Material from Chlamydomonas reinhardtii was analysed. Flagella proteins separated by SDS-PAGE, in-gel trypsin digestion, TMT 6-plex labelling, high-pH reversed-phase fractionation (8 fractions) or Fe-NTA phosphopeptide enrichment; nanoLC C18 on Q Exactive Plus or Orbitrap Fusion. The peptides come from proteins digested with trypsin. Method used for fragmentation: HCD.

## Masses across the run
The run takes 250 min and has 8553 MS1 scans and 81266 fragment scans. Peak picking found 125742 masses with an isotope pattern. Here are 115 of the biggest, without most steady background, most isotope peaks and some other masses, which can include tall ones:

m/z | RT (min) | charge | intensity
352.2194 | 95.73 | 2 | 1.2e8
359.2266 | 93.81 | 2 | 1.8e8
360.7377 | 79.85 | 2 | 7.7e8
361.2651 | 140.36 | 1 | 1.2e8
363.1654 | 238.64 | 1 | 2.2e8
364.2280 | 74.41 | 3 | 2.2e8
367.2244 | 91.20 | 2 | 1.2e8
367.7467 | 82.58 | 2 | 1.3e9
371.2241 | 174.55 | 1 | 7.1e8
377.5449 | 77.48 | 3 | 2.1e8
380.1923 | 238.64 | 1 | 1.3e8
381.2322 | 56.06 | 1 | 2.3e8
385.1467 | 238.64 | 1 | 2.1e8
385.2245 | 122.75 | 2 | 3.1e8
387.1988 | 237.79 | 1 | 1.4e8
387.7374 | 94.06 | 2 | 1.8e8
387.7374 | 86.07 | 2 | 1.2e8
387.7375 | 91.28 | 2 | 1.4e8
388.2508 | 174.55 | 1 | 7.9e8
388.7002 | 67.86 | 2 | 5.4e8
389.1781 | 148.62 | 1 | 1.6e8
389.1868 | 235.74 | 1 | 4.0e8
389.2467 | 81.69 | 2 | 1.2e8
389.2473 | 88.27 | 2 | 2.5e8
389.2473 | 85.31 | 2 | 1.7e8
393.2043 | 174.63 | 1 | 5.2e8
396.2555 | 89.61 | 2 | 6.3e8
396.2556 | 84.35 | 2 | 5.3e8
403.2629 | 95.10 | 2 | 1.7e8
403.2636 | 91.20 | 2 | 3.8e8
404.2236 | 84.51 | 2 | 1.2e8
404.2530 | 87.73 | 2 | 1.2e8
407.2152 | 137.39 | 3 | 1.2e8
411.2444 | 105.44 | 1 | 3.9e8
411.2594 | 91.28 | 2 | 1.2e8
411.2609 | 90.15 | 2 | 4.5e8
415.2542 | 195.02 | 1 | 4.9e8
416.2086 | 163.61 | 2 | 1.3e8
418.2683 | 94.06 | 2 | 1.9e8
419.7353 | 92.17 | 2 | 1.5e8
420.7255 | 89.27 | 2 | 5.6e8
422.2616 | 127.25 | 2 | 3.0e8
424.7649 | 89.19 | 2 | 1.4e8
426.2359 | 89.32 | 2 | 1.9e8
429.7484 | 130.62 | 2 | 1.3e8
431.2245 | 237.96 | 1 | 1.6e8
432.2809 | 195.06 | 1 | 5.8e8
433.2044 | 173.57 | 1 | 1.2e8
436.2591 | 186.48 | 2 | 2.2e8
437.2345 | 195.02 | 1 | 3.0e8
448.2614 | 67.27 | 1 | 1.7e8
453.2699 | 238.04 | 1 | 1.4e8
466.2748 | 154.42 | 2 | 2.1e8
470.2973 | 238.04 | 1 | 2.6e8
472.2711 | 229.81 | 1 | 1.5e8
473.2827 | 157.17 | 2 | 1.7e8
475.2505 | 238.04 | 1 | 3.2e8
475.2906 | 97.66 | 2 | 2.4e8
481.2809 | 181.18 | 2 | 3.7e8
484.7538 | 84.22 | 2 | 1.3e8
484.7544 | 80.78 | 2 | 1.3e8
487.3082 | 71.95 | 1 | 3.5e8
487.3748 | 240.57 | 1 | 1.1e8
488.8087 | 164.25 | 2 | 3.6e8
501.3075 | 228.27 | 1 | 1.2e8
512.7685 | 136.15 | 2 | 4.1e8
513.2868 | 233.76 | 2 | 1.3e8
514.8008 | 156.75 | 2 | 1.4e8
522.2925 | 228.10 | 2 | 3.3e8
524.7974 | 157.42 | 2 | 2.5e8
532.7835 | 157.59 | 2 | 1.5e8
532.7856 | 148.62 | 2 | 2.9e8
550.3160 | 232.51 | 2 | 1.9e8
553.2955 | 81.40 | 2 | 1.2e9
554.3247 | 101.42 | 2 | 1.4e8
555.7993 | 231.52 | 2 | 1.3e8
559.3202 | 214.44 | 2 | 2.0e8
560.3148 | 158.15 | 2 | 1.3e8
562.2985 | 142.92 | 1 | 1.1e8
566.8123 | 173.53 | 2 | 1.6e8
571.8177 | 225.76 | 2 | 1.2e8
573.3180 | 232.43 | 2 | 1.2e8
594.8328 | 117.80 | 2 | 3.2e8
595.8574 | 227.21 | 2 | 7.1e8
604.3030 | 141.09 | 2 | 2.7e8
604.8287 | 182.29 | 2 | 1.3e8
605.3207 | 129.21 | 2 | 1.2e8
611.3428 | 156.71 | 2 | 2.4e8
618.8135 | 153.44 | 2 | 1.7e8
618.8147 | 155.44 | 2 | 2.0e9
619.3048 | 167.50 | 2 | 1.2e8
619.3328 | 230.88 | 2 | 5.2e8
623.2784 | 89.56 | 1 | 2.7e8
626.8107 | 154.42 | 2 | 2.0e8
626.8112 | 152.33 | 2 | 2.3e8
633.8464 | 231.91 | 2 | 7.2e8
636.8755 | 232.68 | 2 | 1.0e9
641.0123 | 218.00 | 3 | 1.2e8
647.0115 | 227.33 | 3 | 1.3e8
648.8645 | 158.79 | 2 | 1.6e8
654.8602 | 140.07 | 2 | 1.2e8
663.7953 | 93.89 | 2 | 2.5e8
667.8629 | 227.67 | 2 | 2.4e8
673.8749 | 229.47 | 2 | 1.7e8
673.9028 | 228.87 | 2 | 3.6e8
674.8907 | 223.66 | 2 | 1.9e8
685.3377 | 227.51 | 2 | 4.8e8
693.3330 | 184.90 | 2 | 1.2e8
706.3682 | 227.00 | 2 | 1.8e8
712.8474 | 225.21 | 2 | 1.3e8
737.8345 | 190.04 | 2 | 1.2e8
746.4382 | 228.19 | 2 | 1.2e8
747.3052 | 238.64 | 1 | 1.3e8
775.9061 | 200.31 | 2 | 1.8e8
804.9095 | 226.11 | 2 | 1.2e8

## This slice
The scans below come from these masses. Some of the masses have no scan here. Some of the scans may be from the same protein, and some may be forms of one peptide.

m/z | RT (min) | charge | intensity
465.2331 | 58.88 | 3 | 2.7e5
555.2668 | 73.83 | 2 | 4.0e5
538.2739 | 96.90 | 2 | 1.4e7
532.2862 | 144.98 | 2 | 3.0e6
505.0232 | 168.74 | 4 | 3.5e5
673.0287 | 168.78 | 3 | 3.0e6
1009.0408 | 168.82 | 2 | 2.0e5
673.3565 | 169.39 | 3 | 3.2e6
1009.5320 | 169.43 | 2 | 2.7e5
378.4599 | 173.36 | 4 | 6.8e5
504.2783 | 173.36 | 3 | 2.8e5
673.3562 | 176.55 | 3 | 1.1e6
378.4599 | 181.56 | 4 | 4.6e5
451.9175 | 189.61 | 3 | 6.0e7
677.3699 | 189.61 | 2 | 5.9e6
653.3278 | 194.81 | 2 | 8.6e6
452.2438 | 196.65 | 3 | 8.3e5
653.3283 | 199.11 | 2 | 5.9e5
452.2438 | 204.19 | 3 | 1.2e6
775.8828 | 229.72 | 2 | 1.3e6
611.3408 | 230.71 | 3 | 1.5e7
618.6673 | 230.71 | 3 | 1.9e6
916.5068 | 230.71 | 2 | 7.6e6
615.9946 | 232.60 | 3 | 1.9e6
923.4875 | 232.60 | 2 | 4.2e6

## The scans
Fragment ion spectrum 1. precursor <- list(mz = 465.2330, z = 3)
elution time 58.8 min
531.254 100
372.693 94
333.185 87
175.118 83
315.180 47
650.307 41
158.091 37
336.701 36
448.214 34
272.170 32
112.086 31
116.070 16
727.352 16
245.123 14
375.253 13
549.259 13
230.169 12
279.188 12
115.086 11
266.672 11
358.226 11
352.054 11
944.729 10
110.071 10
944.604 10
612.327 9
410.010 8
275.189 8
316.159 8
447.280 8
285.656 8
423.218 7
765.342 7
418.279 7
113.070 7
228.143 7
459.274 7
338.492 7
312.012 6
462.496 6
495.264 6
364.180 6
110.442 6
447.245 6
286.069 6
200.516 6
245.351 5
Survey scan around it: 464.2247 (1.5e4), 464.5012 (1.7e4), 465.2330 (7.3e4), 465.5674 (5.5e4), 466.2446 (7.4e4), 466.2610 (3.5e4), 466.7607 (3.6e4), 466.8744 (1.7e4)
Assignments: 175.12 [y1 +R] | 333.19 [y3 +AS] | 448.21 [y4 +D] | 549.26 [y5 +T] | 650.31 [y6 +T] | 358.23 [b1 +[TMT6plex]-Q] | 315.18 [b3^2 +RD] | 372.69 [b4^2 +D] | 423.22 [b5^2 +T] | 531.25 [b7^2 +TD] | 158.09 [y1-NH3] | 245.12 [y2-NH3] | 316.16 [y3-NH3] | 612.33 [b3-NH3] | 727.35 [b4-NH3] | 364.18 [b4-NH3^2] | 112.09 [imm R-NH3] | 230.17 [intact tag]
ID: [TMT6plex]-QRDDTTDASR - very high, 99%

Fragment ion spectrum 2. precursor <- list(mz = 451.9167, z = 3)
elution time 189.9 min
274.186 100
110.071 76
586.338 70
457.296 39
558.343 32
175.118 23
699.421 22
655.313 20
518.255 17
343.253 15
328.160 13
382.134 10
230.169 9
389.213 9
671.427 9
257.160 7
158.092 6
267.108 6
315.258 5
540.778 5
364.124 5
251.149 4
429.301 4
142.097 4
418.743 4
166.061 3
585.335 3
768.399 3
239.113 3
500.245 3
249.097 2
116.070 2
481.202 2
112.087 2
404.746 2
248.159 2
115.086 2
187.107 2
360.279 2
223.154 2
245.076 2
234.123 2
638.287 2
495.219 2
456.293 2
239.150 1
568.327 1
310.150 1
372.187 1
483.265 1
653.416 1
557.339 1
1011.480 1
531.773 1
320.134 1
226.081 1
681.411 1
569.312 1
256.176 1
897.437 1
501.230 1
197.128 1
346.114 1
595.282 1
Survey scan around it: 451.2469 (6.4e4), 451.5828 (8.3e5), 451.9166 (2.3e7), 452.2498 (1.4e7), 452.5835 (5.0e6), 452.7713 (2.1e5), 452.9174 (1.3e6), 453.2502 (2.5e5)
Assignments: 175.12 [y1 +R] | 274.19 [y2 +V] | 389.21 [y3 +D] | 518.26 [y4 +E] | 655.31 [y5 +H] | 328.16 [y5^2] | 768.40 [y6 +L] | 897.44 [y7 +E] | 1011.48 [y8 +N] | 343.25 [b1 +[TMT6plex]-L] | 457.30 [b2 +N] | 586.34 [b3 +E] | 699.42 [b4 +L] | 418.74 [b5^2 +H] | 483.27 [b6^2 +E] | 540.78 [b7^2 +D] | 158.09 [y1-NH3] | 256.18 [y2-H2O] | 257.16 [y2-NH3] | 372.19 [y3-NH3] | 500.25 [y4-H2O] | 501.23 [y4-NH3] | 638.29 [y5-NH3] | 568.33 [b3-H2O] | 569.31 [b3-NH3] | 681.41 [b4-H2O] | 531.77 [b7-H2O^2] | 315.26 [a1] | 429.30 [a2] | 558.34 [a3] | 671.43 [a4] | 223.15 [internal LH-CO] | 239.11 [internal HE-CO] | 245.08 [internal ED] | 249.10 [internal HE-H2O] | 251.15 [internal LH] | 267.11 [internal HE] | 364.12 [internal HED-H2O] | 382.13 [internal HED] | 481.20 [internal HEDV] | 495.22 [internal LHED] | 110.07 [imm H] | 112.09 [imm R-NH3] | 230.17 [intact tag]
ID: [TMT6plex]-LNELHEDVR - very high, 99%

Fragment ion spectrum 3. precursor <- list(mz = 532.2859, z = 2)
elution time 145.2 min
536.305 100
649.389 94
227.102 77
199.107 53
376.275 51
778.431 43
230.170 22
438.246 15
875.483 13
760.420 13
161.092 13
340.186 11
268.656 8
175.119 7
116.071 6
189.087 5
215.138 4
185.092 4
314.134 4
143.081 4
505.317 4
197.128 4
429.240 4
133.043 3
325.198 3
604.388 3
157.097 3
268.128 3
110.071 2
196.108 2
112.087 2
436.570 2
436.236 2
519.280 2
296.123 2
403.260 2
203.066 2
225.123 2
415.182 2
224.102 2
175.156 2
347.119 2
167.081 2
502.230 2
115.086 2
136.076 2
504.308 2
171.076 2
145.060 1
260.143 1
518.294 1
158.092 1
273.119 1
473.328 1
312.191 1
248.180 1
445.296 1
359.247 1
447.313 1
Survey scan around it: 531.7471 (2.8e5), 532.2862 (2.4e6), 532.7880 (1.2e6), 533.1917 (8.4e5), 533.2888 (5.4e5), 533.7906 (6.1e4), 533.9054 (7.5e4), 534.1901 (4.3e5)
Assignments: 376.28 [y1 +K[TMT6plex]] | 536.31 [y2 +C[Carbamidomethyl]] | 649.39 [y3 +L] | 778.43 [y4 +E] | 875.48 [y5 +P] | 438.25 [y5^2] | 189.09 [b2 +TS] | 415.18 [b4 +PE] | 359.25 [y1-NH3] | 518.29 [y2-H2O] | 519.28 [y2-NH3] | 760.42 [y4-H2O] | 429.24 [y5-H2O^2] | 171.08 [b2-H2O] | 268.13 [b3-H2O] | 161.09 [a2] | 157.10 [internal SP-CO] | 167.08 [internal SP-H2O] | 185.09 [internal SP] | 199.11 [internal PE-CO] | 227.10 [internal PE] | 296.12 [internal SPE-H2O] | 314.13 [internal SPE] | 340.19 [internal PEL] | 133.04 [imm C(cam)] | 230.17 [intact tag]
ID: TSPELC[Carbamidomethyl]K[TMT6plex] - very high, 99%

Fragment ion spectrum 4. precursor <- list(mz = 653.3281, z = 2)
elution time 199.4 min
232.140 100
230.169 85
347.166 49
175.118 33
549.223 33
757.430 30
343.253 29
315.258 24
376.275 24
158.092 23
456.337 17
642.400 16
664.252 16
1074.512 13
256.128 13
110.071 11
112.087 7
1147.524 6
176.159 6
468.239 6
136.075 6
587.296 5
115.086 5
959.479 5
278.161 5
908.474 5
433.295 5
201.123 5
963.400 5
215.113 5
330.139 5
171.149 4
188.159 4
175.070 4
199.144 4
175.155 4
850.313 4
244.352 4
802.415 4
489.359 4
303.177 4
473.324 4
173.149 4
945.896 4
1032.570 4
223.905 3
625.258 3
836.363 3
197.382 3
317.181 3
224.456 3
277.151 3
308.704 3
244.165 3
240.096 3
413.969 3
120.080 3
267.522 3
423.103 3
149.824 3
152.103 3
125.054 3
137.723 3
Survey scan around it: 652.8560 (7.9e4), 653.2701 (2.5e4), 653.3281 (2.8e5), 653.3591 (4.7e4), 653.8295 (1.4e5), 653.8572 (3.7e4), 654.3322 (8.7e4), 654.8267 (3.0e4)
Assignments: 175.12 [y1 +R] | 232.14 [y2 +G] | 347.17 [y3 +D] | 549.22 [y5 +SD] | 664.25 [y6 +D] | 850.31 [y8 +GE] | 963.40 [y9 +L] | 343.25 [b1 +[TMT6plex]-L] | 456.34 [b2 +L] | 642.40 [b4 +GE] | 757.43 [b5 +D] | 959.48 [b7 +SD] | 1074.51 [b8 +D] | 158.09 [y1-NH3] | 215.11 [y2-NH3] | 330.14 [y3-NH3] | 315.26 [a1] | 112.09 [imm R-NH3] | 230.17 [intact tag]
ID: [TMT6plex]-LLGEDSDDGR - very high, 99%

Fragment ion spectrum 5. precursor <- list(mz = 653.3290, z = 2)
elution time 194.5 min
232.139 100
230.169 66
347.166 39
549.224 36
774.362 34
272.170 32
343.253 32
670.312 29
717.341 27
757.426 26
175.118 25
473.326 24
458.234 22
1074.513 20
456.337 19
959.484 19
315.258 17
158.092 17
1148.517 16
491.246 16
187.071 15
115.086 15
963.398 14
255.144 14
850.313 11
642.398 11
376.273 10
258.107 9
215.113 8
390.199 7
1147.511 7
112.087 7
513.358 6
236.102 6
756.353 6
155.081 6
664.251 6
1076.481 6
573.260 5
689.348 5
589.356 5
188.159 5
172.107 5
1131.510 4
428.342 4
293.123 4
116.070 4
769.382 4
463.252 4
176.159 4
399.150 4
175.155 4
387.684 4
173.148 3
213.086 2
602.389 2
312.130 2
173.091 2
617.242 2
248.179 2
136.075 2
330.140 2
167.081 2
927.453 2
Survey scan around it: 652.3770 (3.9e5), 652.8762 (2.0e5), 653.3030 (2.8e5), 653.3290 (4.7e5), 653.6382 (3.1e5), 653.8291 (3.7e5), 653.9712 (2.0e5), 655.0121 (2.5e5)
The same precursor as scan 4, but 5 min earlier. Recurring here: scan 4's b8, y1, y2, y3, y5, y6, y8 and y9.
Assignments: 175.12 [y1 +R] | 232.14 [y2 +G] | 347.17 [y3 +D] | 549.22 [y5 +SD] | 664.25 [y6 +D] | 850.31 [y8 +GE] | 963.40 [y9 +L] | 343.25 [b1 +[TMT6plex]-L] | 456.34 [b2 +L] | 513.36 [b3 +G] | 642.40 [b4 +E] | 757.43 [b5 +D] | 959.48 [b7 +SD] | 1074.51 [b8 +D] | 158.09 [y1-NH3] | 215.11 [y2-NH3] | 330.14 [y3-NH3] | 315.26 [a1] | 428.34 [a2] | 187.07 [internal GE] | 112.09 [imm R-NH3] | 230.17 [intact tag]
ID: [TMT6plex]-LLGEDSDDGR - very high, 99%

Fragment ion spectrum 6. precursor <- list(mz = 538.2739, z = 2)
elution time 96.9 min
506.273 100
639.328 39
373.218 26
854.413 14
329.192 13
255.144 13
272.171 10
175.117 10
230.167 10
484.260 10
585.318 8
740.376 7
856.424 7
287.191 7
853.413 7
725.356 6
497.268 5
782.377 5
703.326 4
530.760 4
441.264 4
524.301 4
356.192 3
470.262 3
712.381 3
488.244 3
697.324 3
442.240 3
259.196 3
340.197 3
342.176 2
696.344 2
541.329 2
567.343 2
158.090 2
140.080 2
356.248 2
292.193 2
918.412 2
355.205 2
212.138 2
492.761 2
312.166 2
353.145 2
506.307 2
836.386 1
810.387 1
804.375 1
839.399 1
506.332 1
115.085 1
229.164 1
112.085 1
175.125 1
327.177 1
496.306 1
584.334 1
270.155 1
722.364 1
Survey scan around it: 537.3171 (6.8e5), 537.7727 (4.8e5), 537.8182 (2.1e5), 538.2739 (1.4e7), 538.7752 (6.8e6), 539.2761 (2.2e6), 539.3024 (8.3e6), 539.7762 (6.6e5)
Assignments: 175.12 [y1 +R] | 272.17 [y2 +P] | 373.22 [y3 +T] | 488.24 [y4 +D] | 287.19 [b1 +[TMT6plex]-G] | 441.26 [b3 +PG] | 703.33 [b5 +M[Oxidation]D] | 804.38 [b6 +T] | 158.09 [y1-NH3] | 255.14 [y2-NH3] | 355.21 [y3-H2O] | 356.19 [y3-NH3] | 725.36 [y7-CH4SO] | 524.30 [b4-CH4SO] | 639.33 [b5-CH4SO] | 740.38 [b6-CH4SO] | 259.20 [a1] | 356.25 [a2] | 506.27 [parent-CH4SO^2] | 112.09 [imm R-NH3] | 230.17 [intact tag]
ID: [TMT6plex]-GPGM[Oxidation]DTPR - very high, 99%

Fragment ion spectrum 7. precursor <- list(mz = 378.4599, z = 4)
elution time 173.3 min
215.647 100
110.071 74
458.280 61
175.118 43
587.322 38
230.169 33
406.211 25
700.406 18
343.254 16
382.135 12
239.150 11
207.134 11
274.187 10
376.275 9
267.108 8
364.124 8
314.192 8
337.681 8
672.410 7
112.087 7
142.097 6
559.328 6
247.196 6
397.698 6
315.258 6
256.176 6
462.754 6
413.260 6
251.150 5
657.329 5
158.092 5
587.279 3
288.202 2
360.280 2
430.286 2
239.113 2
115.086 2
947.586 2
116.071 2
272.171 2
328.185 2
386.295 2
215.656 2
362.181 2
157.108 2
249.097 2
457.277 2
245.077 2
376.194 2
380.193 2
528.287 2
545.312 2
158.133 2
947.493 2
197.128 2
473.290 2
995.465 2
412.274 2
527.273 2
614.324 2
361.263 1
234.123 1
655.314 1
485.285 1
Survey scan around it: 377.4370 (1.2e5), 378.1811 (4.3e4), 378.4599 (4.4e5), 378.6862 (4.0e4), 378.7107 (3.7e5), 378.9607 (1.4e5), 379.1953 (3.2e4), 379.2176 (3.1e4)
Assignments: 175.12 [y1 +R] | 430.29 [y3 +VR] | 215.65 [y3^2] | 545.31 [y4 +D] | 337.68 [y5^2 +E] | 406.21 [y6^2 +H] | 462.75 [y7^2 +L] | 527.27 [y8^2 +E] | 343.25 [b1 +[TMT6plex]-L] | 458.28 [b2 +N[Deamidated]] | 587.32 [b3 +E] | 700.41 [b4 +L] | 157.11 [y1-H2O] | 158.09 [y1-NH3] | 314.19 [y2-NH3] | 412.27 [y3-H2O] | 413.26 [y3-NH3] | 207.13 [y3-NH3^2] | 528.29 [y4-NH3] | 657.33 [y5-NH3] | 397.70 [y6-NH3^2] | 315.26 [a1] | 559.33 [a3] | 672.41 [a4] | 239.11 [internal HE-CO] | 245.08 [internal N[Deamidated]E] | 249.10 [internal HE-H2O] | 251.15 [internal LH] | 256.18 [internal VR] | 267.11 [internal HE] | 362.18 [internal ELH-H2O] | 364.12 [internal HED-H2O] | 380.19 [internal ELH] | 382.14 [internal HED] | 110.07 [imm H] | 112.09 [imm R-NH3] | 230.17 [intact tag]
ID: [TMT6plex]-LN[Deamidated]ELHEDVRR - very high, 99%

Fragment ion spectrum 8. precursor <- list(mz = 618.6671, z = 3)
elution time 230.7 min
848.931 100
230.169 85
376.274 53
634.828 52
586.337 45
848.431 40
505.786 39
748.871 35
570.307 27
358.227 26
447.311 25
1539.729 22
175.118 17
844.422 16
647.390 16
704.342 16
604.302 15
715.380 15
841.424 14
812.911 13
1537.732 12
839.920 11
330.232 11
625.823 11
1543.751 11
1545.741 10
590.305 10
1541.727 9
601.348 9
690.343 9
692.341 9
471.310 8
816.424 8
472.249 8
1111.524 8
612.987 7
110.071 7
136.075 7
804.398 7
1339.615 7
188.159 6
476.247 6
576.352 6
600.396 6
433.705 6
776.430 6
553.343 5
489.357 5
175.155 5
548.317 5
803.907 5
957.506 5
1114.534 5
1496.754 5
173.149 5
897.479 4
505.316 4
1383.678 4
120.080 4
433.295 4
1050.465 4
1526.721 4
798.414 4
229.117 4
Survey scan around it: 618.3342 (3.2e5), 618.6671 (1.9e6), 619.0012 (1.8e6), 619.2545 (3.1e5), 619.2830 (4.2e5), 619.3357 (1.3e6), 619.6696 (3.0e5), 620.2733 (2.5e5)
Assignments: 376.27 [y1 +K[TMT6plex]] | 447.31 [y2 +A] | 576.35 [y3 +E] | 647.39 [y4 +A] | 798.41 [y5 +E[Cation:Na]] | 897.48 [y6 +V] | 505.79 [y7^2 +L] | 570.31 [y8^2 +E] | 634.83 [y9^2 +E] | 1383.68 [y10 +D] | 692.34 [y10^2] | 1496.75 [y11 +I] | 358.23 [b1 +[TMT6plex]-Q] | 471.31 [b2 +I] | 586.34 [b3 +D] | 715.38 [b4 +E] | 844.42 [b5 +E] | 957.51 [b6 +L] | 625.82 [y9-H2O^2] | 330.23 [a1] | 816.42 [a5] | 612.99 [parent-NH3^3] | 229.12 [internal ID] | 230.17 [intact tag]
ID: [TMT6plex]-QIDEELVEAEAK[TMT6plex] plus a sodium ion in place of a proton (+21.982 Da), site not determined - high, 90%

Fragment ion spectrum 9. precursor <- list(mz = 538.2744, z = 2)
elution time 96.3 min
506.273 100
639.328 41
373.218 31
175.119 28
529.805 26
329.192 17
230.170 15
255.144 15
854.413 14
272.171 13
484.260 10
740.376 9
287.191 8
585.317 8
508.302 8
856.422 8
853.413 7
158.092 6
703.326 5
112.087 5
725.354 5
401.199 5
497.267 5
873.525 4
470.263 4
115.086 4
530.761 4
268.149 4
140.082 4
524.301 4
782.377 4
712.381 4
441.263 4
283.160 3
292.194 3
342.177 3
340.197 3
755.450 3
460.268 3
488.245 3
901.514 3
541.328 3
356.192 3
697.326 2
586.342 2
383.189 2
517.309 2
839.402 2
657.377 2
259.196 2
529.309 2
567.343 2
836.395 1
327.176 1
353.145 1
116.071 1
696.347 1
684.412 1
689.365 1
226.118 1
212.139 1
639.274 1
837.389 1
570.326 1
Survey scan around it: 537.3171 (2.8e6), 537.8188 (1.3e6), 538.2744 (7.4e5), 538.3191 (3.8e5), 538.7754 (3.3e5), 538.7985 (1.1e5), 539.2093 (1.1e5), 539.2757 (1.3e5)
Same precursor as scan 6. The peaks in common include that scan's b1, b3, b5, y1, y2, y3 and y4.
Assignments: 175.12 [y1 +R] | 272.17 [y2 +P] | 373.22 [y3 +T] | 488.25 [y4 +D] | 287.19 [b1 +[TMT6plex]-G] | 441.26 [b3 +PG] | 703.33 [b5 +M[Oxidation]D] | 158.09 [y1-NH3] | 255.14 [y2-NH3] | 356.19 [y3-NH3] | 725.35 [y7-CH4SO] | 524.30 [b4-CH4SO] | 639.33 [b5-CH4SO] | 740.38 [b6-CH4SO] | 259.20 [a1] | 506.27 [parent-CH4SO^2] | 112.09 [imm R-NH3] | 230.17 [intact tag]
ID: [TMT6plex]-GPGM[Oxidation]DTPR - very high, 99%

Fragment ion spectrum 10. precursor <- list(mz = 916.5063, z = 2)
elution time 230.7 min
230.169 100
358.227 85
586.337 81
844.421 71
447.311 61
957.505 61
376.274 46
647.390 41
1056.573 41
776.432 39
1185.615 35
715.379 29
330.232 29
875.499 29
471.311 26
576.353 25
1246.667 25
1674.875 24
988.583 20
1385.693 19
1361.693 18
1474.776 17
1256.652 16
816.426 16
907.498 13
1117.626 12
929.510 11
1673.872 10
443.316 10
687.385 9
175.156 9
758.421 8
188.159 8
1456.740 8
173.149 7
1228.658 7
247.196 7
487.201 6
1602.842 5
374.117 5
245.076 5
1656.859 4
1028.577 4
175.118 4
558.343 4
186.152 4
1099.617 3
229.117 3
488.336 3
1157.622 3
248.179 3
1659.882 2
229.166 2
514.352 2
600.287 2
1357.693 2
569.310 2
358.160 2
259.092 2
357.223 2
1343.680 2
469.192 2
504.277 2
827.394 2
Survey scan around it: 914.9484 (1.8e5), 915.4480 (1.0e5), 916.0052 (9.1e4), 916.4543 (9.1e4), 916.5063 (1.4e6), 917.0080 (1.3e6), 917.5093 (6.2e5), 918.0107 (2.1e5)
Relative to scan 8, this peptide measures about 21.98 Da lighter. Shared peaks include scan 8's b3, b4, b5, b6, y1, y2, y3 and y4. Shifted by that mass: that scan's y5 to 776.43, y6 to 875.50, y10 to 1361.69, y11 to 1474.78.
Assignments: 376.27 [y1 +K[TMT6plex]] | 447.31 [y2 +A] | 576.35 [y3 +E] | 647.39 [y4 +A] | 776.43 [y5 +E] | 875.50 [y6 +V] | 988.58 [y7 +L] | 1117.63 [y8 +E] | 1246.67 [y9 +E] | 1361.69 [y10 +D] | 1474.78 [y11 +I] | 358.23 [b1 +[TMT6plex]-Q] | 471.31 [b2 +I] | 586.34 [b3 +D] | 715.38 [b4 +E] | 844.42 [b5 +E] | 957.51 [b6 +L] | 1056.57 [b7 +V] | 1185.62 [b8 +E] | 1256.65 [b9 +A] | 1385.69 [b10 +E] | 1456.74 [b11 +A] | 758.42 [y5-H2O] | 1099.62 [y8-H2O] | 1228.66 [y9-H2O] | 1343.68 [y10-H2O] | 569.31 [b3-NH3] | 827.39 [b5-NH3] | 330.23 [a1] | 443.32 [a2] | 558.34 [a3] | 687.39 [a4] | 816.43 [a5] | 929.51 [a6] | 1028.58 [a7] | 1157.62 [a8] | 1357.69 [a10] | 907.50 [parent-H2O^2] | 229.12 [internal ID] | 245.08 [internal DE] | 259.09 [internal EE] | 358.16 [internal IDE] | 374.12 [internal DEE] | 487.20 [internal IDEE] | 230.17 [intact tag]
ID: [TMT6plex]-QIDEELVEAEAK[TMT6plex] - very high, 99%

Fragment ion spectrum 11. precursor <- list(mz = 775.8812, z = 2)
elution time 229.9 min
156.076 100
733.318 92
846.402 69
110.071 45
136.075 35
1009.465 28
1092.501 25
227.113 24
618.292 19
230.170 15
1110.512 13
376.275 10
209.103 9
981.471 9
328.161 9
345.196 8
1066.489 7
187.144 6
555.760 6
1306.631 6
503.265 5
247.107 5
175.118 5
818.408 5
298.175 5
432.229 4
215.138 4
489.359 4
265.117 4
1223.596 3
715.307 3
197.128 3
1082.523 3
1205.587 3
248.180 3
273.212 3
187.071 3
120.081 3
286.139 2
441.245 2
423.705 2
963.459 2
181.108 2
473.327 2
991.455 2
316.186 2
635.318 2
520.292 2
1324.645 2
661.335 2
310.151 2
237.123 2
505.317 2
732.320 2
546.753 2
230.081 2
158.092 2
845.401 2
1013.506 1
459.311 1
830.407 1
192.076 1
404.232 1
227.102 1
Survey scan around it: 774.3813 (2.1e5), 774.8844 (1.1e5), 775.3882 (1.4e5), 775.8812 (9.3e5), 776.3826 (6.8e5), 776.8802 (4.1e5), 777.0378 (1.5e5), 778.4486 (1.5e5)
Assignments: 156.08 [y1 +H] | 227.11 [y2 +A] | 328.16 [y3 +T] | 441.25 [y4 +L] | 345.20 [b1 +[TMT6plex]-D] | 432.23 [b2 +S] | 503.27 [b3 +A] | 618.29 [b4 +D] | 733.32 [b5 +D] | 846.40 [b6 +L] | 1009.47 [b7 +Y] | 1110.51 [b8 +T] | 1223.60 [b9 +L] | 1324.65 [b10 +T] | 209.10 [y2-H2O] | 310.15 [y3-H2O] | 715.31 [b5-H2O] | 991.46 [b7-H2O] | 1092.50 [b8-H2O] | 1205.59 [b9-H2O] | 1306.63 [b10-H2O] | 404.23 [a2] | 818.41 [a6] | 981.47 [a7] | 1082.52 [a8] | 187.07 [internal AD] | 187.14 [internal TL-CO] | 197.13 [internal TL-H2O] | 215.14 [internal TL] | 237.12 [internal YT-CO] | 247.11 [internal YT-H2O] | 265.12 [internal YT] | 298.18 [internal TLT-H2O] | 316.19 [internal TLT] | 110.07 [imm H] | 136.08 [imm Y] | 230.17 [intact tag]
ID: [TMT6plex]-DSADDLYTLTAH - very high, 99%

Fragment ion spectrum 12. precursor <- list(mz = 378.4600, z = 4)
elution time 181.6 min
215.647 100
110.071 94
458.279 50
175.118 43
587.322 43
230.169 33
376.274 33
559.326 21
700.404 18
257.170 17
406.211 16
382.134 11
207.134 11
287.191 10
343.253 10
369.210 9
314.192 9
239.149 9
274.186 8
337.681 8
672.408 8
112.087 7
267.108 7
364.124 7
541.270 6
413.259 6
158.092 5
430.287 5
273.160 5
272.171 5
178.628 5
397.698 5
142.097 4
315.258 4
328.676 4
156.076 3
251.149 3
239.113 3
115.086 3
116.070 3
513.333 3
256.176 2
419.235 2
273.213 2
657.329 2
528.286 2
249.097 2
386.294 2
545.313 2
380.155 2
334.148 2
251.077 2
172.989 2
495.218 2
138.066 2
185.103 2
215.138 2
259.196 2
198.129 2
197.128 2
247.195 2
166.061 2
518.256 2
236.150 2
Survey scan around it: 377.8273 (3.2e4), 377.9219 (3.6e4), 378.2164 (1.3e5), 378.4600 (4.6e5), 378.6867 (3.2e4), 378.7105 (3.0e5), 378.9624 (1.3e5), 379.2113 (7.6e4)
Same precursor as scan 7, but 8 min later. Recurring here: scan 7's b3, b4, y1, y3, y3^2, y4, y5^2 and y6^2.
Assignments: 175.12 [y1 +R] | 430.29 [y3 +VR] | 215.65 [y3^2] | 545.31 [y4 +D] | 273.16 [y4^2] | 337.68 [y5^2 +E] | 406.21 [y6^2 +H] | 343.25 [b1 +[TMT6plex]-L] | 458.28 [b2 +N[Deamidated]] | 587.32 [b3 +E] | 700.40 [b4 +L] | 419.24 [b5^2 +H] | 541.27 [b7^2 +ED] | 158.09 [y1-NH3] | 314.19 [y2-NH3] | 413.26 [y3-NH3] | 207.13 [y3-NH3^2] | 528.29 [y4-NH3] | 657.33 [y5-NH3] | 328.68 [y5-H2O^2] | 397.70 [y6-NH3^2] | 315.26 [a1] | 559.33 [a3] | 672.41 [a4] | 239.11 [internal HE-CO] | 249.10 [internal HE-H2O] | 251.15 [internal LH] | 256.18 [internal VR] | 267.11 [internal HE] | 364.12 [internal HED-H2O] | 382.13 [internal HED] | 495.22 [internal N[Deamidated]ELH] | 110.07 [imm H] | 112.09 [imm R-NH3] | 230.17 [intact tag]
ID: [TMT6plex]-LN[Deamidated]ELHEDVRR - very high, 99%

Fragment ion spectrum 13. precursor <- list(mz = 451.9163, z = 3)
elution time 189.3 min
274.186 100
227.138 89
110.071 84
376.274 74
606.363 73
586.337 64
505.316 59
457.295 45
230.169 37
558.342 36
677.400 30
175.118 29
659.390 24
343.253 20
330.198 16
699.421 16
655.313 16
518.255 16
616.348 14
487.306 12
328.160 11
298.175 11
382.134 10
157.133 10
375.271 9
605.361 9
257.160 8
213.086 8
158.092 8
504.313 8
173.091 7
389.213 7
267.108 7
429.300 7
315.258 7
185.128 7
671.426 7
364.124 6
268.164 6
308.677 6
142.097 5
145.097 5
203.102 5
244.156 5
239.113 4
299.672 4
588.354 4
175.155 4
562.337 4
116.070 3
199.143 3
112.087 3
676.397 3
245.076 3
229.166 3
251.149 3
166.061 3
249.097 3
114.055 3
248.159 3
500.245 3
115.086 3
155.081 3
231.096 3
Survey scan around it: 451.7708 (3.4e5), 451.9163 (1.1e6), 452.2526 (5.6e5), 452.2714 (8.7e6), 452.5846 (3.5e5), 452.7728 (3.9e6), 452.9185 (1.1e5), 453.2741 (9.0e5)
The same precursor as scan 2. Recurring here: that scan's b3, b4, y1, y2, y3, y4, y5 and y5^2.
Assignments: 175.12 [y1 +R] | 274.19 [y2 +V] | 389.21 [y3 +D] | 518.26 [y4 +E] | 655.31 [y5 +H] | 328.16 [y5^2] | 343.25 [b1 +[TMT6plex]-L] | 457.30 [b2 +N] | 586.34 [b3 +E] | 699.42 [b4 +L] | 158.09 [y1-NH3] | 257.16 [y2-NH3] | 500.25 [y4-H2O] | 315.26 [a1] | 429.30 [a2] | 558.34 [a3] | 671.43 [a4] | 239.11 [internal HE-CO] | 245.08 [internal ED] | 249.10 [internal HE-H2O] | 251.15 [internal LH] | 267.11 [internal HE] | 364.12 [internal HED-H2O] | 382.13 [internal HED] | 110.07 [imm H] | 112.09 [imm R-NH3] | 230.17 [intact tag]
ID: [TMT6plex]-LNELHEDVR - very high, 99%

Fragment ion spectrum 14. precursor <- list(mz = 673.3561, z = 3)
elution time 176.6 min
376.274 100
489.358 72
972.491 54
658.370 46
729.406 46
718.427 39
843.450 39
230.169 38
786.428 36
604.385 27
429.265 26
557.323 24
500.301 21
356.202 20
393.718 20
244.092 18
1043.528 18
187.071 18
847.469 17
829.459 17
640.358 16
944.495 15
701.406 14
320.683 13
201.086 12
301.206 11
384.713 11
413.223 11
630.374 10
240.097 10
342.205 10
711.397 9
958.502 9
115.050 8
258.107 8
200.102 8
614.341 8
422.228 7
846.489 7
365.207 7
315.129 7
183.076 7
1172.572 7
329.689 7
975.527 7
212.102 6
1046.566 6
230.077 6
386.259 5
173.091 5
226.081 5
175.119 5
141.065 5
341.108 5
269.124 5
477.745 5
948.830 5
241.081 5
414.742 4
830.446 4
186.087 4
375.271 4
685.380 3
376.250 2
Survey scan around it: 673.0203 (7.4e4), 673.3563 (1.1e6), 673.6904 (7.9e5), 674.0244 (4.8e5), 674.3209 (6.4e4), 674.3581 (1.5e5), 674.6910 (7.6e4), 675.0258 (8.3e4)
Assignments: 376.27 [y1 +K[TMT6plex]] | 489.36 [y2 +I] | 604.39 [y3 +D] | 718.43 [y4 +N] | 847.47 [y5 +Q[Deamidated]] | 975.53 [y6 +Q] | 1046.57 [y7 +A] | 301.21 [b1 +[TMT6plex]-A] | 429.27 [b2 +Q] | 500.30 [b3 +A] | 557.32 [b4 +G] | 658.37 [b5 +T] | 729.41 [b6 +A] | 786.43 [b7 +G] | 843.45 [b8 +G] | 972.49 [b9 +E] | 1043.53 [b10 +A] | 701.41 [y4-NH3] | 829.46 [y5-H2O] | 830.45 [y5-NH3] | 958.50 [y6-NH3] | 640.36 [b5-H2O] | 711.40 [b6-H2O] | 630.37 [a5] | 944.50 [a9] | 115.05 [internal GG] | 173.09 [internal TA] | 183.08 [internal EA-H2O] | 186.09 [internal AGG] | 187.07 [internal GE] | 200.10 [internal QA] | 201.09 [internal EA] | 230.08 [internal ND] | 244.09 [internal Q[Deamidated]N] | 258.11 [internal QQ[Deamidated]] | 315.13 [internal AGGE] | 230.17 [intact tag]
ID: [TMT6plex]-AQAGTAGGEAQQ[Deamidated]NDIK[TMT6plex] - moderate, 80%; alternatively [TMT6plex]-AQAGTAGGEAQ[Deamidated]QNDIK[TMT6plex] - very low, 20%
The doubt is over which residue is modified.

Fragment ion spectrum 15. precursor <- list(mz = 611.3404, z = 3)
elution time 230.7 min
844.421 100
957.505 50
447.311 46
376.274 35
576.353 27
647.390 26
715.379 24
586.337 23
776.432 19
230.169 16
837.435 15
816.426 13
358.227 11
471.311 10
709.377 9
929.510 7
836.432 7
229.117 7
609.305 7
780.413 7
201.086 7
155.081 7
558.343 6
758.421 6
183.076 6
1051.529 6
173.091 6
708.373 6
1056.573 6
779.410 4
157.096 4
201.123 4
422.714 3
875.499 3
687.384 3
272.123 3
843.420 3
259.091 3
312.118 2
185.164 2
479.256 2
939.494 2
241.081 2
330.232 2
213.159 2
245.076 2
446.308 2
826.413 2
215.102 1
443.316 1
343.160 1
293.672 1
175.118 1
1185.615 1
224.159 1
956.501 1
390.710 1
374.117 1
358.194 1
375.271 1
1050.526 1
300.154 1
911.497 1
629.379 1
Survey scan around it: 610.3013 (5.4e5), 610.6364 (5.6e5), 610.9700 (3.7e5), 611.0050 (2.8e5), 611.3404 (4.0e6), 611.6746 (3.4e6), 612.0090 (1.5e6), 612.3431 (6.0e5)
The same neutral mass as scan 10, at another charge and at about the same time. The peaks in common include that scan's b7, b8, y1, y2, y3, y4, y5 and y6.
Assignments: 376.27 [y1 +K[TMT6plex]] | 447.31 [y2 +A] | 224.16 [y2^2] | 576.35 [y3 +E] | 647.39 [y4 +A] | 776.43 [y5 +E] | 875.50 [y6 +V] | 358.23 [b1 +[TMT6plex]-Q] | 471.31 [b2 +I] | 586.34 [b3 +D] | 715.38 [b4 +E] | 844.42 [b5 +E] | 957.51 [b6 +L] | 1056.57 [b7 +V] | 1185.62 [b8 +E] | 629.38 [y4-H2O] | 758.42 [y5-H2O] | 826.41 [b5-H2O] | 939.49 [b6-H2O] | 330.23 [a1] | 443.32 [a2] | 558.34 [a3] | 687.38 [a4] | 816.43 [a5] | 929.51 [a6] | 173.09 [internal EA-CO] | 183.08 [internal EA-H2O] | 185.16 [internal LV-CO] | 201.09 [internal EA] | 201.12 [internal ID-CO] | 213.16 [internal LV] | 229.12 [internal ID] | 241.08 [internal EE-H2O] | 245.08 [internal DE] | 259.09 [internal EE] | 272.12 [internal AEA] | 300.15 [internal VEA] | 374.12 [internal DEE] | 230.17 [intact tag]
ID: [TMT6plex]-QIDEELVEAEAK[TMT6plex] - very high, 99%

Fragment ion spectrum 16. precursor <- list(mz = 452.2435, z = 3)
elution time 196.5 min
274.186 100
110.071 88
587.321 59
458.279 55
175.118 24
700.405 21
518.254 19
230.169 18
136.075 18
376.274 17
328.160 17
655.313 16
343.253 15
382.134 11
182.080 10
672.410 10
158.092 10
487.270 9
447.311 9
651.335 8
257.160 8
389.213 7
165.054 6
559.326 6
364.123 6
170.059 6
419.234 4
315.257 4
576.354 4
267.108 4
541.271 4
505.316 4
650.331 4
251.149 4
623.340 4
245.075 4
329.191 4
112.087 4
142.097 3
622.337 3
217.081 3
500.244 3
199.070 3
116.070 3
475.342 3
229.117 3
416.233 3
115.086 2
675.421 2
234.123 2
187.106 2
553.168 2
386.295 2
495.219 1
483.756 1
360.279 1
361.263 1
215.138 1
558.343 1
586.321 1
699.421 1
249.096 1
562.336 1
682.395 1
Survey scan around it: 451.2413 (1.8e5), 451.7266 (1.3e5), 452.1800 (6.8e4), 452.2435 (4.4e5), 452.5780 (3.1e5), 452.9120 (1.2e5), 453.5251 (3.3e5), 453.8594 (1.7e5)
Compared with scan 2, the neutral mass is about 0.98 Da heavier. Shared peaks include scan 2's b1, y1, y2, y3, y4, y5 and y5^2. Shifted by that mass, divided by the ion's charge: scan 2's b2 to 458.28, b3 to 587.32, b4 to 700.41, b5^2 to 419.23, b6^2 to 483.76.
Assignments: 175.12 [y1 +R] | 274.19 [y2 +V] | 389.21 [y3 +D] | 518.25 [y4 +E] | 655.31 [y5 +H] | 328.16 [y5^2] | 343.25 [b1 +[TMT6plex]-L] | 458.28 [b2 +N[Deamidated]] | 587.32 [b3 +E] | 700.41 [b4 +L] | 419.23 [b5^2 +H] | 483.76 [b6^2 +E] | 541.27 [b7^2 +D] | 158.09 [y1-NH3] | 257.16 [y2-NH3] | 500.24 [y4-H2O] | 682.40 [b4-H2O] | 315.26 [a1] | 559.33 [a3] | 672.41 [a4] | 217.08 [internal N[Deamidated]E-CO] | 245.08 [internal N[Deamidated]E] | 249.10 [internal HE-H2O] | 251.15 [internal LH] | 267.11 [internal HE] | 364.12 [internal HED-H2O] | 382.13 [internal HED] | 495.22 [internal N[Deamidated]ELH] | 110.07 [imm H] | 112.09 [imm R-NH3] | 230.17 [intact tag]
ID: [TMT6plex]-LN[Deamidated]ELHEDVR - very high, 99%

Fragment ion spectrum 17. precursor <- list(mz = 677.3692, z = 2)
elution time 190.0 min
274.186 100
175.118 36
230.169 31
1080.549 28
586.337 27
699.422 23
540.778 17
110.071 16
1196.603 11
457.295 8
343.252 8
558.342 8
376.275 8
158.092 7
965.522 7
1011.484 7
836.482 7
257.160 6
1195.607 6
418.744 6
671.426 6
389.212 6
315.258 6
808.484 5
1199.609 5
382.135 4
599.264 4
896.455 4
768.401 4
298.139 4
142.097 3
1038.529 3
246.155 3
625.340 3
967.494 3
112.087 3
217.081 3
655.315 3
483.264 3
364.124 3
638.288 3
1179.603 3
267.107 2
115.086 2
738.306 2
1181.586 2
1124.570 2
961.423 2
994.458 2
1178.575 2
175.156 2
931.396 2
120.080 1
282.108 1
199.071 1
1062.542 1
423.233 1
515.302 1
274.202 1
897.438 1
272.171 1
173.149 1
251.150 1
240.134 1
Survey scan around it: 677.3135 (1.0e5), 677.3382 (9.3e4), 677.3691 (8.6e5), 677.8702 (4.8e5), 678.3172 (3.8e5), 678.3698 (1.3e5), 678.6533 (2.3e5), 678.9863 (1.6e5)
The same neutral mass as scan 13, at another charge. The peaks in common include scan 13's b1, b2, b3, b4, y1, y2, y3 and y5.
Assignments: 175.12 [y1 +R] | 274.19 [y2 +V] | 389.21 [y3 +D] | 655.32 [y5 +HE] | 768.40 [y6 +L] | 897.44 [y7 +E] | 1011.48 [y8 +N] | 343.25 [b1 +[TMT6plex]-L] | 457.30 [b2 +N] | 586.34 [b3 +E] | 699.42 [b4 +L] | 836.48 [b5 +H] | 418.74 [b5^2] | 965.52 [b6 +E] | 483.26 [b6^2] | 1080.55 [b7 +D] | 540.78 [b7^2] | 158.09 [y1-NH3] | 257.16 [y2-NH3] | 638.29 [y5-NH3] | 994.46 [y8-NH3] | 1062.54 [b7-H2O] | 315.26 [a1] | 558.34 [a3] | 671.43 [a4] | 808.48 [a5] | 251.15 [internal LH] | 267.11 [internal HE] | 364.12 [internal HED-H2O] | 382.14 [internal HED] | 110.07 [imm H] | 112.09 [imm R-NH3] | 230.17 [intact tag]
ID: [TMT6plex]-LNELHEDVR - very high, 99%

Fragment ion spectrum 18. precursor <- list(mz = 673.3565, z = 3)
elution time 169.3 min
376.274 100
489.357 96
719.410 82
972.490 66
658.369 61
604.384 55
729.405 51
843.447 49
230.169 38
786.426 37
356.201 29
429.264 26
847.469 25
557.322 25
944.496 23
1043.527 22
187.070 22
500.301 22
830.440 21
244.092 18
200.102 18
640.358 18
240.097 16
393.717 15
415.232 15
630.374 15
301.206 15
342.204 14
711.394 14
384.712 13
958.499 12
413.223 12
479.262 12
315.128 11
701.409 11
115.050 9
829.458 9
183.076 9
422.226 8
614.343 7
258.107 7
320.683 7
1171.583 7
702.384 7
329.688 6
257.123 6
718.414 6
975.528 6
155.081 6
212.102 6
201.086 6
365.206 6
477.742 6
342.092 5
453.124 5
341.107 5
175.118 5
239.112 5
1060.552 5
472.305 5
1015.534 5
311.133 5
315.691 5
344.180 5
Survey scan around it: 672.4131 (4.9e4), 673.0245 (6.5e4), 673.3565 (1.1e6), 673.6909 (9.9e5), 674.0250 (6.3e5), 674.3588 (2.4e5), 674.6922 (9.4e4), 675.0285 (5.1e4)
Assignments: 376.27 [y1 +K[TMT6plex]] | 489.36 [y2 +I] | 604.38 [y3 +D] | 719.41 [y4 +N[Deamidated]] | 847.47 [y5 +Q] | 975.53 [y6 +Q] | 301.21 [b1 +[TMT6plex]-A] | 429.26 [b2 +Q] | 500.30 [b3 +A] | 557.32 [b4 +G] | 658.37 [b5 +T] | 729.41 [b6 +A] | 786.43 [b7 +G] | 843.45 [b8 +G] | 972.49 [b9 +E] | 1043.53 [b10 +A] | 1171.58 [b11 +Q] | 702.38 [y4-NH3] | 829.46 [y5-H2O] | 830.44 [y5-NH3] | 415.23 [y5-H2O^2] | 958.50 [y6-NH3] | 479.26 [y6-H2O^2] | 640.36 [b5-H2O] | 711.39 [b6-H2O] | 472.31 [a3] | 630.37 [a5] | 701.41 [a6] | 944.50 [a9] | 1015.53 [a10] | 115.05 [internal GG] | 183.08 [internal EA-H2O] | 187.07 [internal GE] | 200.10 [internal QA] | 201.09 [internal EA] | 240.10 [internal GEA-H2O] | 244.09 [internal QN[Deamidated]] | 257.12 [internal QQ] | 258.11 [internal GEA] | 315.13 [internal AGGE] | 230.17 [intact tag]
ID: [TMT6plex]-AQAGTAGGEAQQN[Deamidated]DIK[TMT6plex] - very high, 99%

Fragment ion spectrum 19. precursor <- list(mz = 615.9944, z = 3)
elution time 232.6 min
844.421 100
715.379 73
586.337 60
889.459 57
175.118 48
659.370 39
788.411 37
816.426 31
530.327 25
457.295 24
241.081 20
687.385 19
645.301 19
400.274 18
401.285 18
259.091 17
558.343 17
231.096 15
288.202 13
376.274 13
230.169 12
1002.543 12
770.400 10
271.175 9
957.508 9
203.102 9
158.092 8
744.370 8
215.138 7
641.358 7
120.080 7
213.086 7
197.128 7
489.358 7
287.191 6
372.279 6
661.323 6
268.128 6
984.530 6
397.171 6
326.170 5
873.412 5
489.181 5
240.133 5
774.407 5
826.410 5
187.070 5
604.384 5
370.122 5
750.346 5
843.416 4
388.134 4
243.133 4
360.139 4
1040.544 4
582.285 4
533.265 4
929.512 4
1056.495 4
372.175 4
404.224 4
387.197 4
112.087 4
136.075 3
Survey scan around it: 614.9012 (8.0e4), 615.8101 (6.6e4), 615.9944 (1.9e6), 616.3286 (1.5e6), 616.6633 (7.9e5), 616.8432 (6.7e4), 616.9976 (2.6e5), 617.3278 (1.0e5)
Assignments: 175.12 [y1 +R] | 288.20 [y2 +L] | 401.29 [y3 +L] | 530.33 [y4 +E] | 659.37 [y5 +E] | 788.41 [y6 +E] | 889.46 [y7 +T] | 1002.54 [y8 +L] | 287.19 [b1 +[TMT6plex]-G] | 400.27 [b2 +L] | 457.30 [b3 +G] | 586.34 [b4 +E] | 715.38 [b5 +E] | 844.42 [b6 +E] | 957.51 [b7 +L] | 158.09 [y1-NH3] | 271.18 [y2-NH3] | 641.36 [y5-H2O] | 770.40 [y6-H2O] | 984.53 [y8-H2O] | 826.41 [b6-H2O] | 1040.54 [b8-H2O] | 372.28 [a2] | 558.34 [a4] | 687.39 [a5] | 816.43 [a6] | 929.51 [a7] | 187.07 [internal GE] | 197.13 [internal LT-H2O] | 203.10 [internal TE-CO] | 213.09 [internal TE-H2O] | 215.14 [internal LT] | 231.10 [internal TE] | 241.08 [internal EE-H2O] | 243.13 [internal EL] | 259.09 [internal EE] | 360.14 [internal TEE] | 370.12 [internal EEE-H2O] | 372.18 [internal EEL] | 388.13 [internal EEE] | 489.18 [internal TEEE] | 112.09 [imm R-NH3] | 230.17 [intact tag]
ID: [TMT6plex]-GLGEEELTEEELLR - very high, 99%

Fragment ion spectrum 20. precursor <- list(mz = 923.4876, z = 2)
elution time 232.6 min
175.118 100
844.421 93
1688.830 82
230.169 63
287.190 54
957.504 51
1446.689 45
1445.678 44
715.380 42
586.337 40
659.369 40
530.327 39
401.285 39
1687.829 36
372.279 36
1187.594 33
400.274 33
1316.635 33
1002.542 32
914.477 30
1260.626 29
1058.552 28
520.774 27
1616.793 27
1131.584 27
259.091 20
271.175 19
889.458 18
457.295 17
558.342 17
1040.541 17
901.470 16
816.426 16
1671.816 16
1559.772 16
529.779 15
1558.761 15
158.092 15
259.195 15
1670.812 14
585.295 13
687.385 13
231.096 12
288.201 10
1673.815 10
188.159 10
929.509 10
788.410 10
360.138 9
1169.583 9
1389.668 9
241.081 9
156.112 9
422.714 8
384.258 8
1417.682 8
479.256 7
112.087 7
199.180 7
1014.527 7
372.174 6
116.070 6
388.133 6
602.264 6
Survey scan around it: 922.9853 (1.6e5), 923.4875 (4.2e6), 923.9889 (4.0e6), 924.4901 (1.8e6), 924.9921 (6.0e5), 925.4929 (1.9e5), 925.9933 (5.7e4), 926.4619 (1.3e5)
Same neutral mass as scan 19, at another charge and at about the same time. Shared peaks include that scan's y1, y2, y3, y4, y5, y6, y7 and y8.
Assignments: 175.12 [y1 +R] | 288.20 [y2 +L] | 401.29 [y3 +L] | 530.33 [y4 +E] | 659.37 [y5 +E] | 788.41 [y6 +E] | 889.46 [y7 +T] | 1002.54 [y8 +L] | 1131.58 [y9 +E] | 1260.63 [y10 +E] | 1389.67 [y11 +E] | 1446.69 [y12 +G] | 1559.77 [y13 +L] | 287.19 [b1 +[TMT6plex]-G] | 400.27 [b2 +L] | 457.30 [b3 +G] | 586.34 [b4 +E] | 715.38 [b5 +E] | 844.42 [b6 +E] | 957.50 [b7 +L] | 1058.55 [b8 +T] | 1187.59 [b9 +E] | 1316.64 [b10 +E] | 1445.68 [b11 +E] | 1558.76 [b12 +L] | 158.09 [y1-NH3] | 271.18 [y2-NH3] | 384.26 [y3-NH3] | 1040.54 [b8-H2O] | 1169.58 [b9-H2O] | 259.20 [a1] | 372.28 [a2] | 558.34 [a4] | 687.39 [a5] | 816.43 [a6] | 929.51 [a7] | 1417.68 [a11] | 914.48 [parent-H2O^2] | 231.10 [internal TE] | 241.08 [internal EE-H2O] | 259.09 [internal EE] | 360.14 [internal TEE] | 372.17 [internal EEL] | 388.13 [internal EEE] | 112.09 [imm R-NH3] | 230.17 [intact tag]
ID: [TMT6plex]-GLGEEELTEEELLR - very high, 99%

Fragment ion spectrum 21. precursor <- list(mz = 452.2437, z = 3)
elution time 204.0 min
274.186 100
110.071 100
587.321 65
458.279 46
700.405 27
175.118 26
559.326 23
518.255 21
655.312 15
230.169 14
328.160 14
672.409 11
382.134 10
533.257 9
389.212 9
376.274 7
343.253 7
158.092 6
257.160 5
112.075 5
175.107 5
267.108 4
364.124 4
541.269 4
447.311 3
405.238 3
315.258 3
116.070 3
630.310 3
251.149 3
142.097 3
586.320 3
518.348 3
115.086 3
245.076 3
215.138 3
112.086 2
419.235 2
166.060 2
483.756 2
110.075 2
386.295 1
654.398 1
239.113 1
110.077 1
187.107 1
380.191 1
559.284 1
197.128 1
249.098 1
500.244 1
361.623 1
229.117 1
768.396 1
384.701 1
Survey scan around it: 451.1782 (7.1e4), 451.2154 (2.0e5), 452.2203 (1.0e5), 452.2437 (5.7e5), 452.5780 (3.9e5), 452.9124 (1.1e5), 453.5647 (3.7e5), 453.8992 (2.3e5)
The same precursor as scan 16, but 7 min later. Recurring here: scan 16's b6^2, b7^2, y1, y2, y3, y4, y5 and y5^2.
Assignments: 175.12 [y1 +R] | 274.19 [y2 +V] | 389.21 [y3 +D] | 518.26 [y4 +E] | 655.31 [y5 +H] | 328.16 [y5^2] | 768.40 [y6 +L] | 384.70 [y6^2] | 343.25 [b1 +[TMT6plex]-L] | 458.28 [b2 +N[Deamidated]] | 587.32 [b3 +E] | 700.41 [b4 +L] | 419.24 [b5^2 +H] | 483.76 [b6^2 +E] | 541.27 [b7^2 +D] | 158.09 [y1-NH3] | 257.16 [y2-NH3] | 500.24 [y4-H2O] | 315.26 [a1] | 559.33 [a3] | 672.41 [a4] | 239.11 [internal HE-CO] | 245.08 [internal N[Deamidated]E] | 249.10 [internal HE-H2O] | 251.15 [internal LH] | 267.11 [internal HE] | 364.12 [internal HED-H2O] | 380.19 [internal ELH] | 382.13 [internal HED] | 110.07 [imm H] | 112.09 [imm R-NH3] | 230.17 [intact tag]
ID: [TMT6plex]-LN[Deamidated]ELHEDVR - very high, 99%

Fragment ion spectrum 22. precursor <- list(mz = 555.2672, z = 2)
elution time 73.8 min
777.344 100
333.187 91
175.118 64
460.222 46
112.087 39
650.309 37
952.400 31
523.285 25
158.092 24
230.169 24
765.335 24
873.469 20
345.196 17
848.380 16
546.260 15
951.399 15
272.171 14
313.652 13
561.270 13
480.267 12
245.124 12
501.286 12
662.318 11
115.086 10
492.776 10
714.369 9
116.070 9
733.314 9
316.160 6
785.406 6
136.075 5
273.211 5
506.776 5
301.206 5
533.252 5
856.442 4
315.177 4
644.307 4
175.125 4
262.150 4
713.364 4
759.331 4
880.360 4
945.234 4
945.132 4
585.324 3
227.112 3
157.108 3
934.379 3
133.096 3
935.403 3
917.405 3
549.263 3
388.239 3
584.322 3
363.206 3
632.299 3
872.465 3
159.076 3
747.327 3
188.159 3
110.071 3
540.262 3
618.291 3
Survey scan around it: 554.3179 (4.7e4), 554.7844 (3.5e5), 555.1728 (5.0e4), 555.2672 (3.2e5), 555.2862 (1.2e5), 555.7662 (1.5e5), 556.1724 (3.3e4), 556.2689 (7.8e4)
Against scan 1, the neutral mass is about 284.16 Da lighter. Shared peaks include that scan's y1, y3, y5 and y6.
Assignments: 175.12 [y1 +R] | 262.15 [y2 +S] | 333.19 [y3 +A] | 549.26 [y5 +TD] | 650.31 [y6 +T] | 765.34 [y7 +D] | 345.20 [b1 +[TMT6plex]-D] | 460.22 [b2 +D] | 561.27 [b3 +T] | 662.32 [b4 +T] | 777.34 [b5 +D] | 848.38 [b6 +A] | 157.11 [y1-H2O] | 158.09 [y1-NH3] | 245.12 [y2-NH3] | 315.18 [y3-H2O] | 316.16 [y3-NH3] | 632.30 [y6-H2O] | 747.33 [y7-H2O] | 644.31 [b4-H2O] | 759.33 [b5-H2O] | 917.41 [b7-H2O] | 546.26 [parent-H2O^2] | 159.08 [internal AS] | 112.09 [imm R-NH3] | 230.17 [intact tag]
ID: [TMT6plex]-DDTTDASR - very high, 99%

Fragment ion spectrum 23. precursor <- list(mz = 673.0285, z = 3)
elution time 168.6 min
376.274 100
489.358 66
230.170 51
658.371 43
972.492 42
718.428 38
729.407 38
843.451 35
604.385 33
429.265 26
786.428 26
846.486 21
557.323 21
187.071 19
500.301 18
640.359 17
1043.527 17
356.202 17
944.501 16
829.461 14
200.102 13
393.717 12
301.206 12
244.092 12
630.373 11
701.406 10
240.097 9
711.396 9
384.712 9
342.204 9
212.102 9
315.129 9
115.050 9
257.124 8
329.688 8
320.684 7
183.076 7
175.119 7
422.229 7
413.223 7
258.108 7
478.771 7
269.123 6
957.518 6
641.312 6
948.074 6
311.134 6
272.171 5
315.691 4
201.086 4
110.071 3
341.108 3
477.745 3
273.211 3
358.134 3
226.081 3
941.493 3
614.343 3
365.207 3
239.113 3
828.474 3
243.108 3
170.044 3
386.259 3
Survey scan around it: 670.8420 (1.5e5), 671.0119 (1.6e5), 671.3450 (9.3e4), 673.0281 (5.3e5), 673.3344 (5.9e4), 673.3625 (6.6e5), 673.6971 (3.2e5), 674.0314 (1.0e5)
Relative to scan 18, the neutral mass is about 0.98 Da lighter. Recurring here: that scan's b6, b7, b8, b9, b10, y1, y2 and y3. Shifted by that mass: that scan's y4 to 718.43, y5 to 846.49.
Assignments: 376.27 [y1 +K[TMT6plex]] | 489.36 [y2 +I] | 604.39 [y3 +D] | 718.43 [y4 +N] | 846.49 [y5 +Q] | 301.21 [b1 +[TMT6plex]-A] | 429.27 [b2 +Q] | 500.30 [b3 +A] | 557.32 [b4 +G] | 658.37 [b5 +T] | 729.41 [b6 +A] | 786.43 [b7 +G] | 843.45 [b8 +G] | 972.49 [b9 +E] | 1043.53 [b10 +A] | 701.41 [y4-NH3] | 828.47 [y5-H2O] | 829.46 [y5-NH3] | 957.52 [y6-NH3] | 478.77 [y6-H2O^2] | 640.36 [b5-H2O] | 711.40 [b6-H2O] | 273.21 [a1] | 630.37 [a5] | 944.50 [a9] | 115.05 [internal GG] | 183.08 [internal EA-H2O] | 187.07 [internal GE] | 200.10 [internal QA] | 201.09 [internal EA] | 226.08 [internal GGE-H2O] | 240.10 [internal GEA-H2O] | 243.11 [internal QN] | 244.09 [internal GGE] | 257.12 [internal QQ] | 258.11 [internal GEA] | 315.13 [internal AGGE] | 358.13 [internal QND] | 230.17 [intact tag]
ID: [TMT6plex]-AQAGTAGGEAQQNDIK[TMT6plex] - very high, 99%

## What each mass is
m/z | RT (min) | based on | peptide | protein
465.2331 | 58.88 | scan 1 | [TMT6plex]-QRDDTTDASR | Uncharacterized protein (A8IPZ5)
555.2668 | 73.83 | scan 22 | [TMT6plex]-DDTTDASR | Uncharacterized protein (A8IPZ5)
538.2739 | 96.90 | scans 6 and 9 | [TMT6plex]-GPGM[Oxidation]DTPR | Uncharacterized protein (A8IPZ5)
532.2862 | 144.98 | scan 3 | TSPELC[Carbamidomethyl]K[TMT6plex] | Uncharacterized protein (A8IPZ5)
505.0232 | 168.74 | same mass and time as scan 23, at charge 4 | [TMT6plex]-AQAGTAGGEAQQNDIK[TMT6plex] | Uncharacterized protein (A8IPZ5)
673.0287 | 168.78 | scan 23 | [TMT6plex]-AQAGTAGGEAQQNDIK[TMT6plex] | Uncharacterized protein (A8IPZ5)
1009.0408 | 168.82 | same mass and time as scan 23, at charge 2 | [TMT6plex]-AQAGTAGGEAQQNDIK[TMT6plex] | Uncharacterized protein (A8IPZ5)
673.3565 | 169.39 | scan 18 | [TMT6plex]-AQAGTAGGEAQQN[Deamidated]DIK[TMT6plex] | Uncharacterized protein (A8IPZ5)
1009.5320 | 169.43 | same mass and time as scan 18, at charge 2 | [TMT6plex]-AQAGTAGGEAQQN[Deamidated]DIK[TMT6plex] | Uncharacterized protein (A8IPZ5)
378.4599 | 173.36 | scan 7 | [TMT6plex]-LN[Deamidated]ELHEDVRR | Uncharacterized protein (A8IPZ5)
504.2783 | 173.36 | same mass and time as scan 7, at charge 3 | [TMT6plex]-LN[Deamidated]ELHEDVRR | Uncharacterized protein (A8IPZ5)
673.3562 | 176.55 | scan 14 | [TMT6plex]-AQAGTAGGEAQQ[Deamidated]NDIK[TMT6plex] (site uncertain) | Uncharacterized protein (A8IPZ5)
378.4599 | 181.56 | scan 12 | [TMT6plex]-LN[Deamidated]ELHEDVRR | Uncharacterized protein (A8IPZ5)
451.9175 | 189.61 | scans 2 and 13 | [TMT6plex]-LNELHEDVR | Uncharacterized protein (A8IPZ5)
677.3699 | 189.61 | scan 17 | [TMT6plex]-LNELHEDVR | Uncharacterized protein (A8IPZ5)
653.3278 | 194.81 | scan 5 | [TMT6plex]-LLGEDSDDGR | Uncharacterized protein (A8IPZ5)
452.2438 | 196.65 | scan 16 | [TMT6plex]-LN[Deamidated]ELHEDVR | Uncharacterized protein (A8IPZ5)
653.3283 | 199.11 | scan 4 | [TMT6plex]-LLGEDSDDGR | Uncharacterized protein (A8IPZ5)
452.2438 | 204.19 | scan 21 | [TMT6plex]-LN[Deamidated]ELHEDVR | Uncharacterized protein (A8IPZ5)
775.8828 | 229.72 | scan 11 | [TMT6plex]-DSADDLYTLTAH | Uncharacterized protein (A8IPZ5)
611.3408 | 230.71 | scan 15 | [TMT6plex]-QIDEELVEAEAK[TMT6plex] | Uncharacterized protein (A8IPZ5)
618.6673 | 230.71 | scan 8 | [TMT6plex]-QIDEELVEAEAK[TMT6plex] with a sodium ion in place of a proton (+21.982 Da) (unlocalised) | Uncharacterized protein (A8IPZ5)
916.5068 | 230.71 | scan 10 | [TMT6plex]-QIDEELVEAEAK[TMT6plex] | Uncharacterized protein (A8IPZ5)
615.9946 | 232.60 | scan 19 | [TMT6plex]-GLGEEELTEEELLR | Uncharacterized protein (A8IPZ5)
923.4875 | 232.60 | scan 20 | [TMT6plex]-GLGEEELTEEELLR | Uncharacterized protein (A8IPZ5)

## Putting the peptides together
- Scans 1, 2, 3, 4, 5, 6, 7, 8, 9, 10, 11, 12, 13, 14, 15, 16, 17, 18, 19, 20, 21, 22 and 23: 11 peptides of Uncharacterized protein (CHLRE_17g703850v5, A8IPZ5). These scans cover residues 21-37, 68-89, 111-126, 139-148, 156-165, 187-198 and 229-240 of its 749 residues.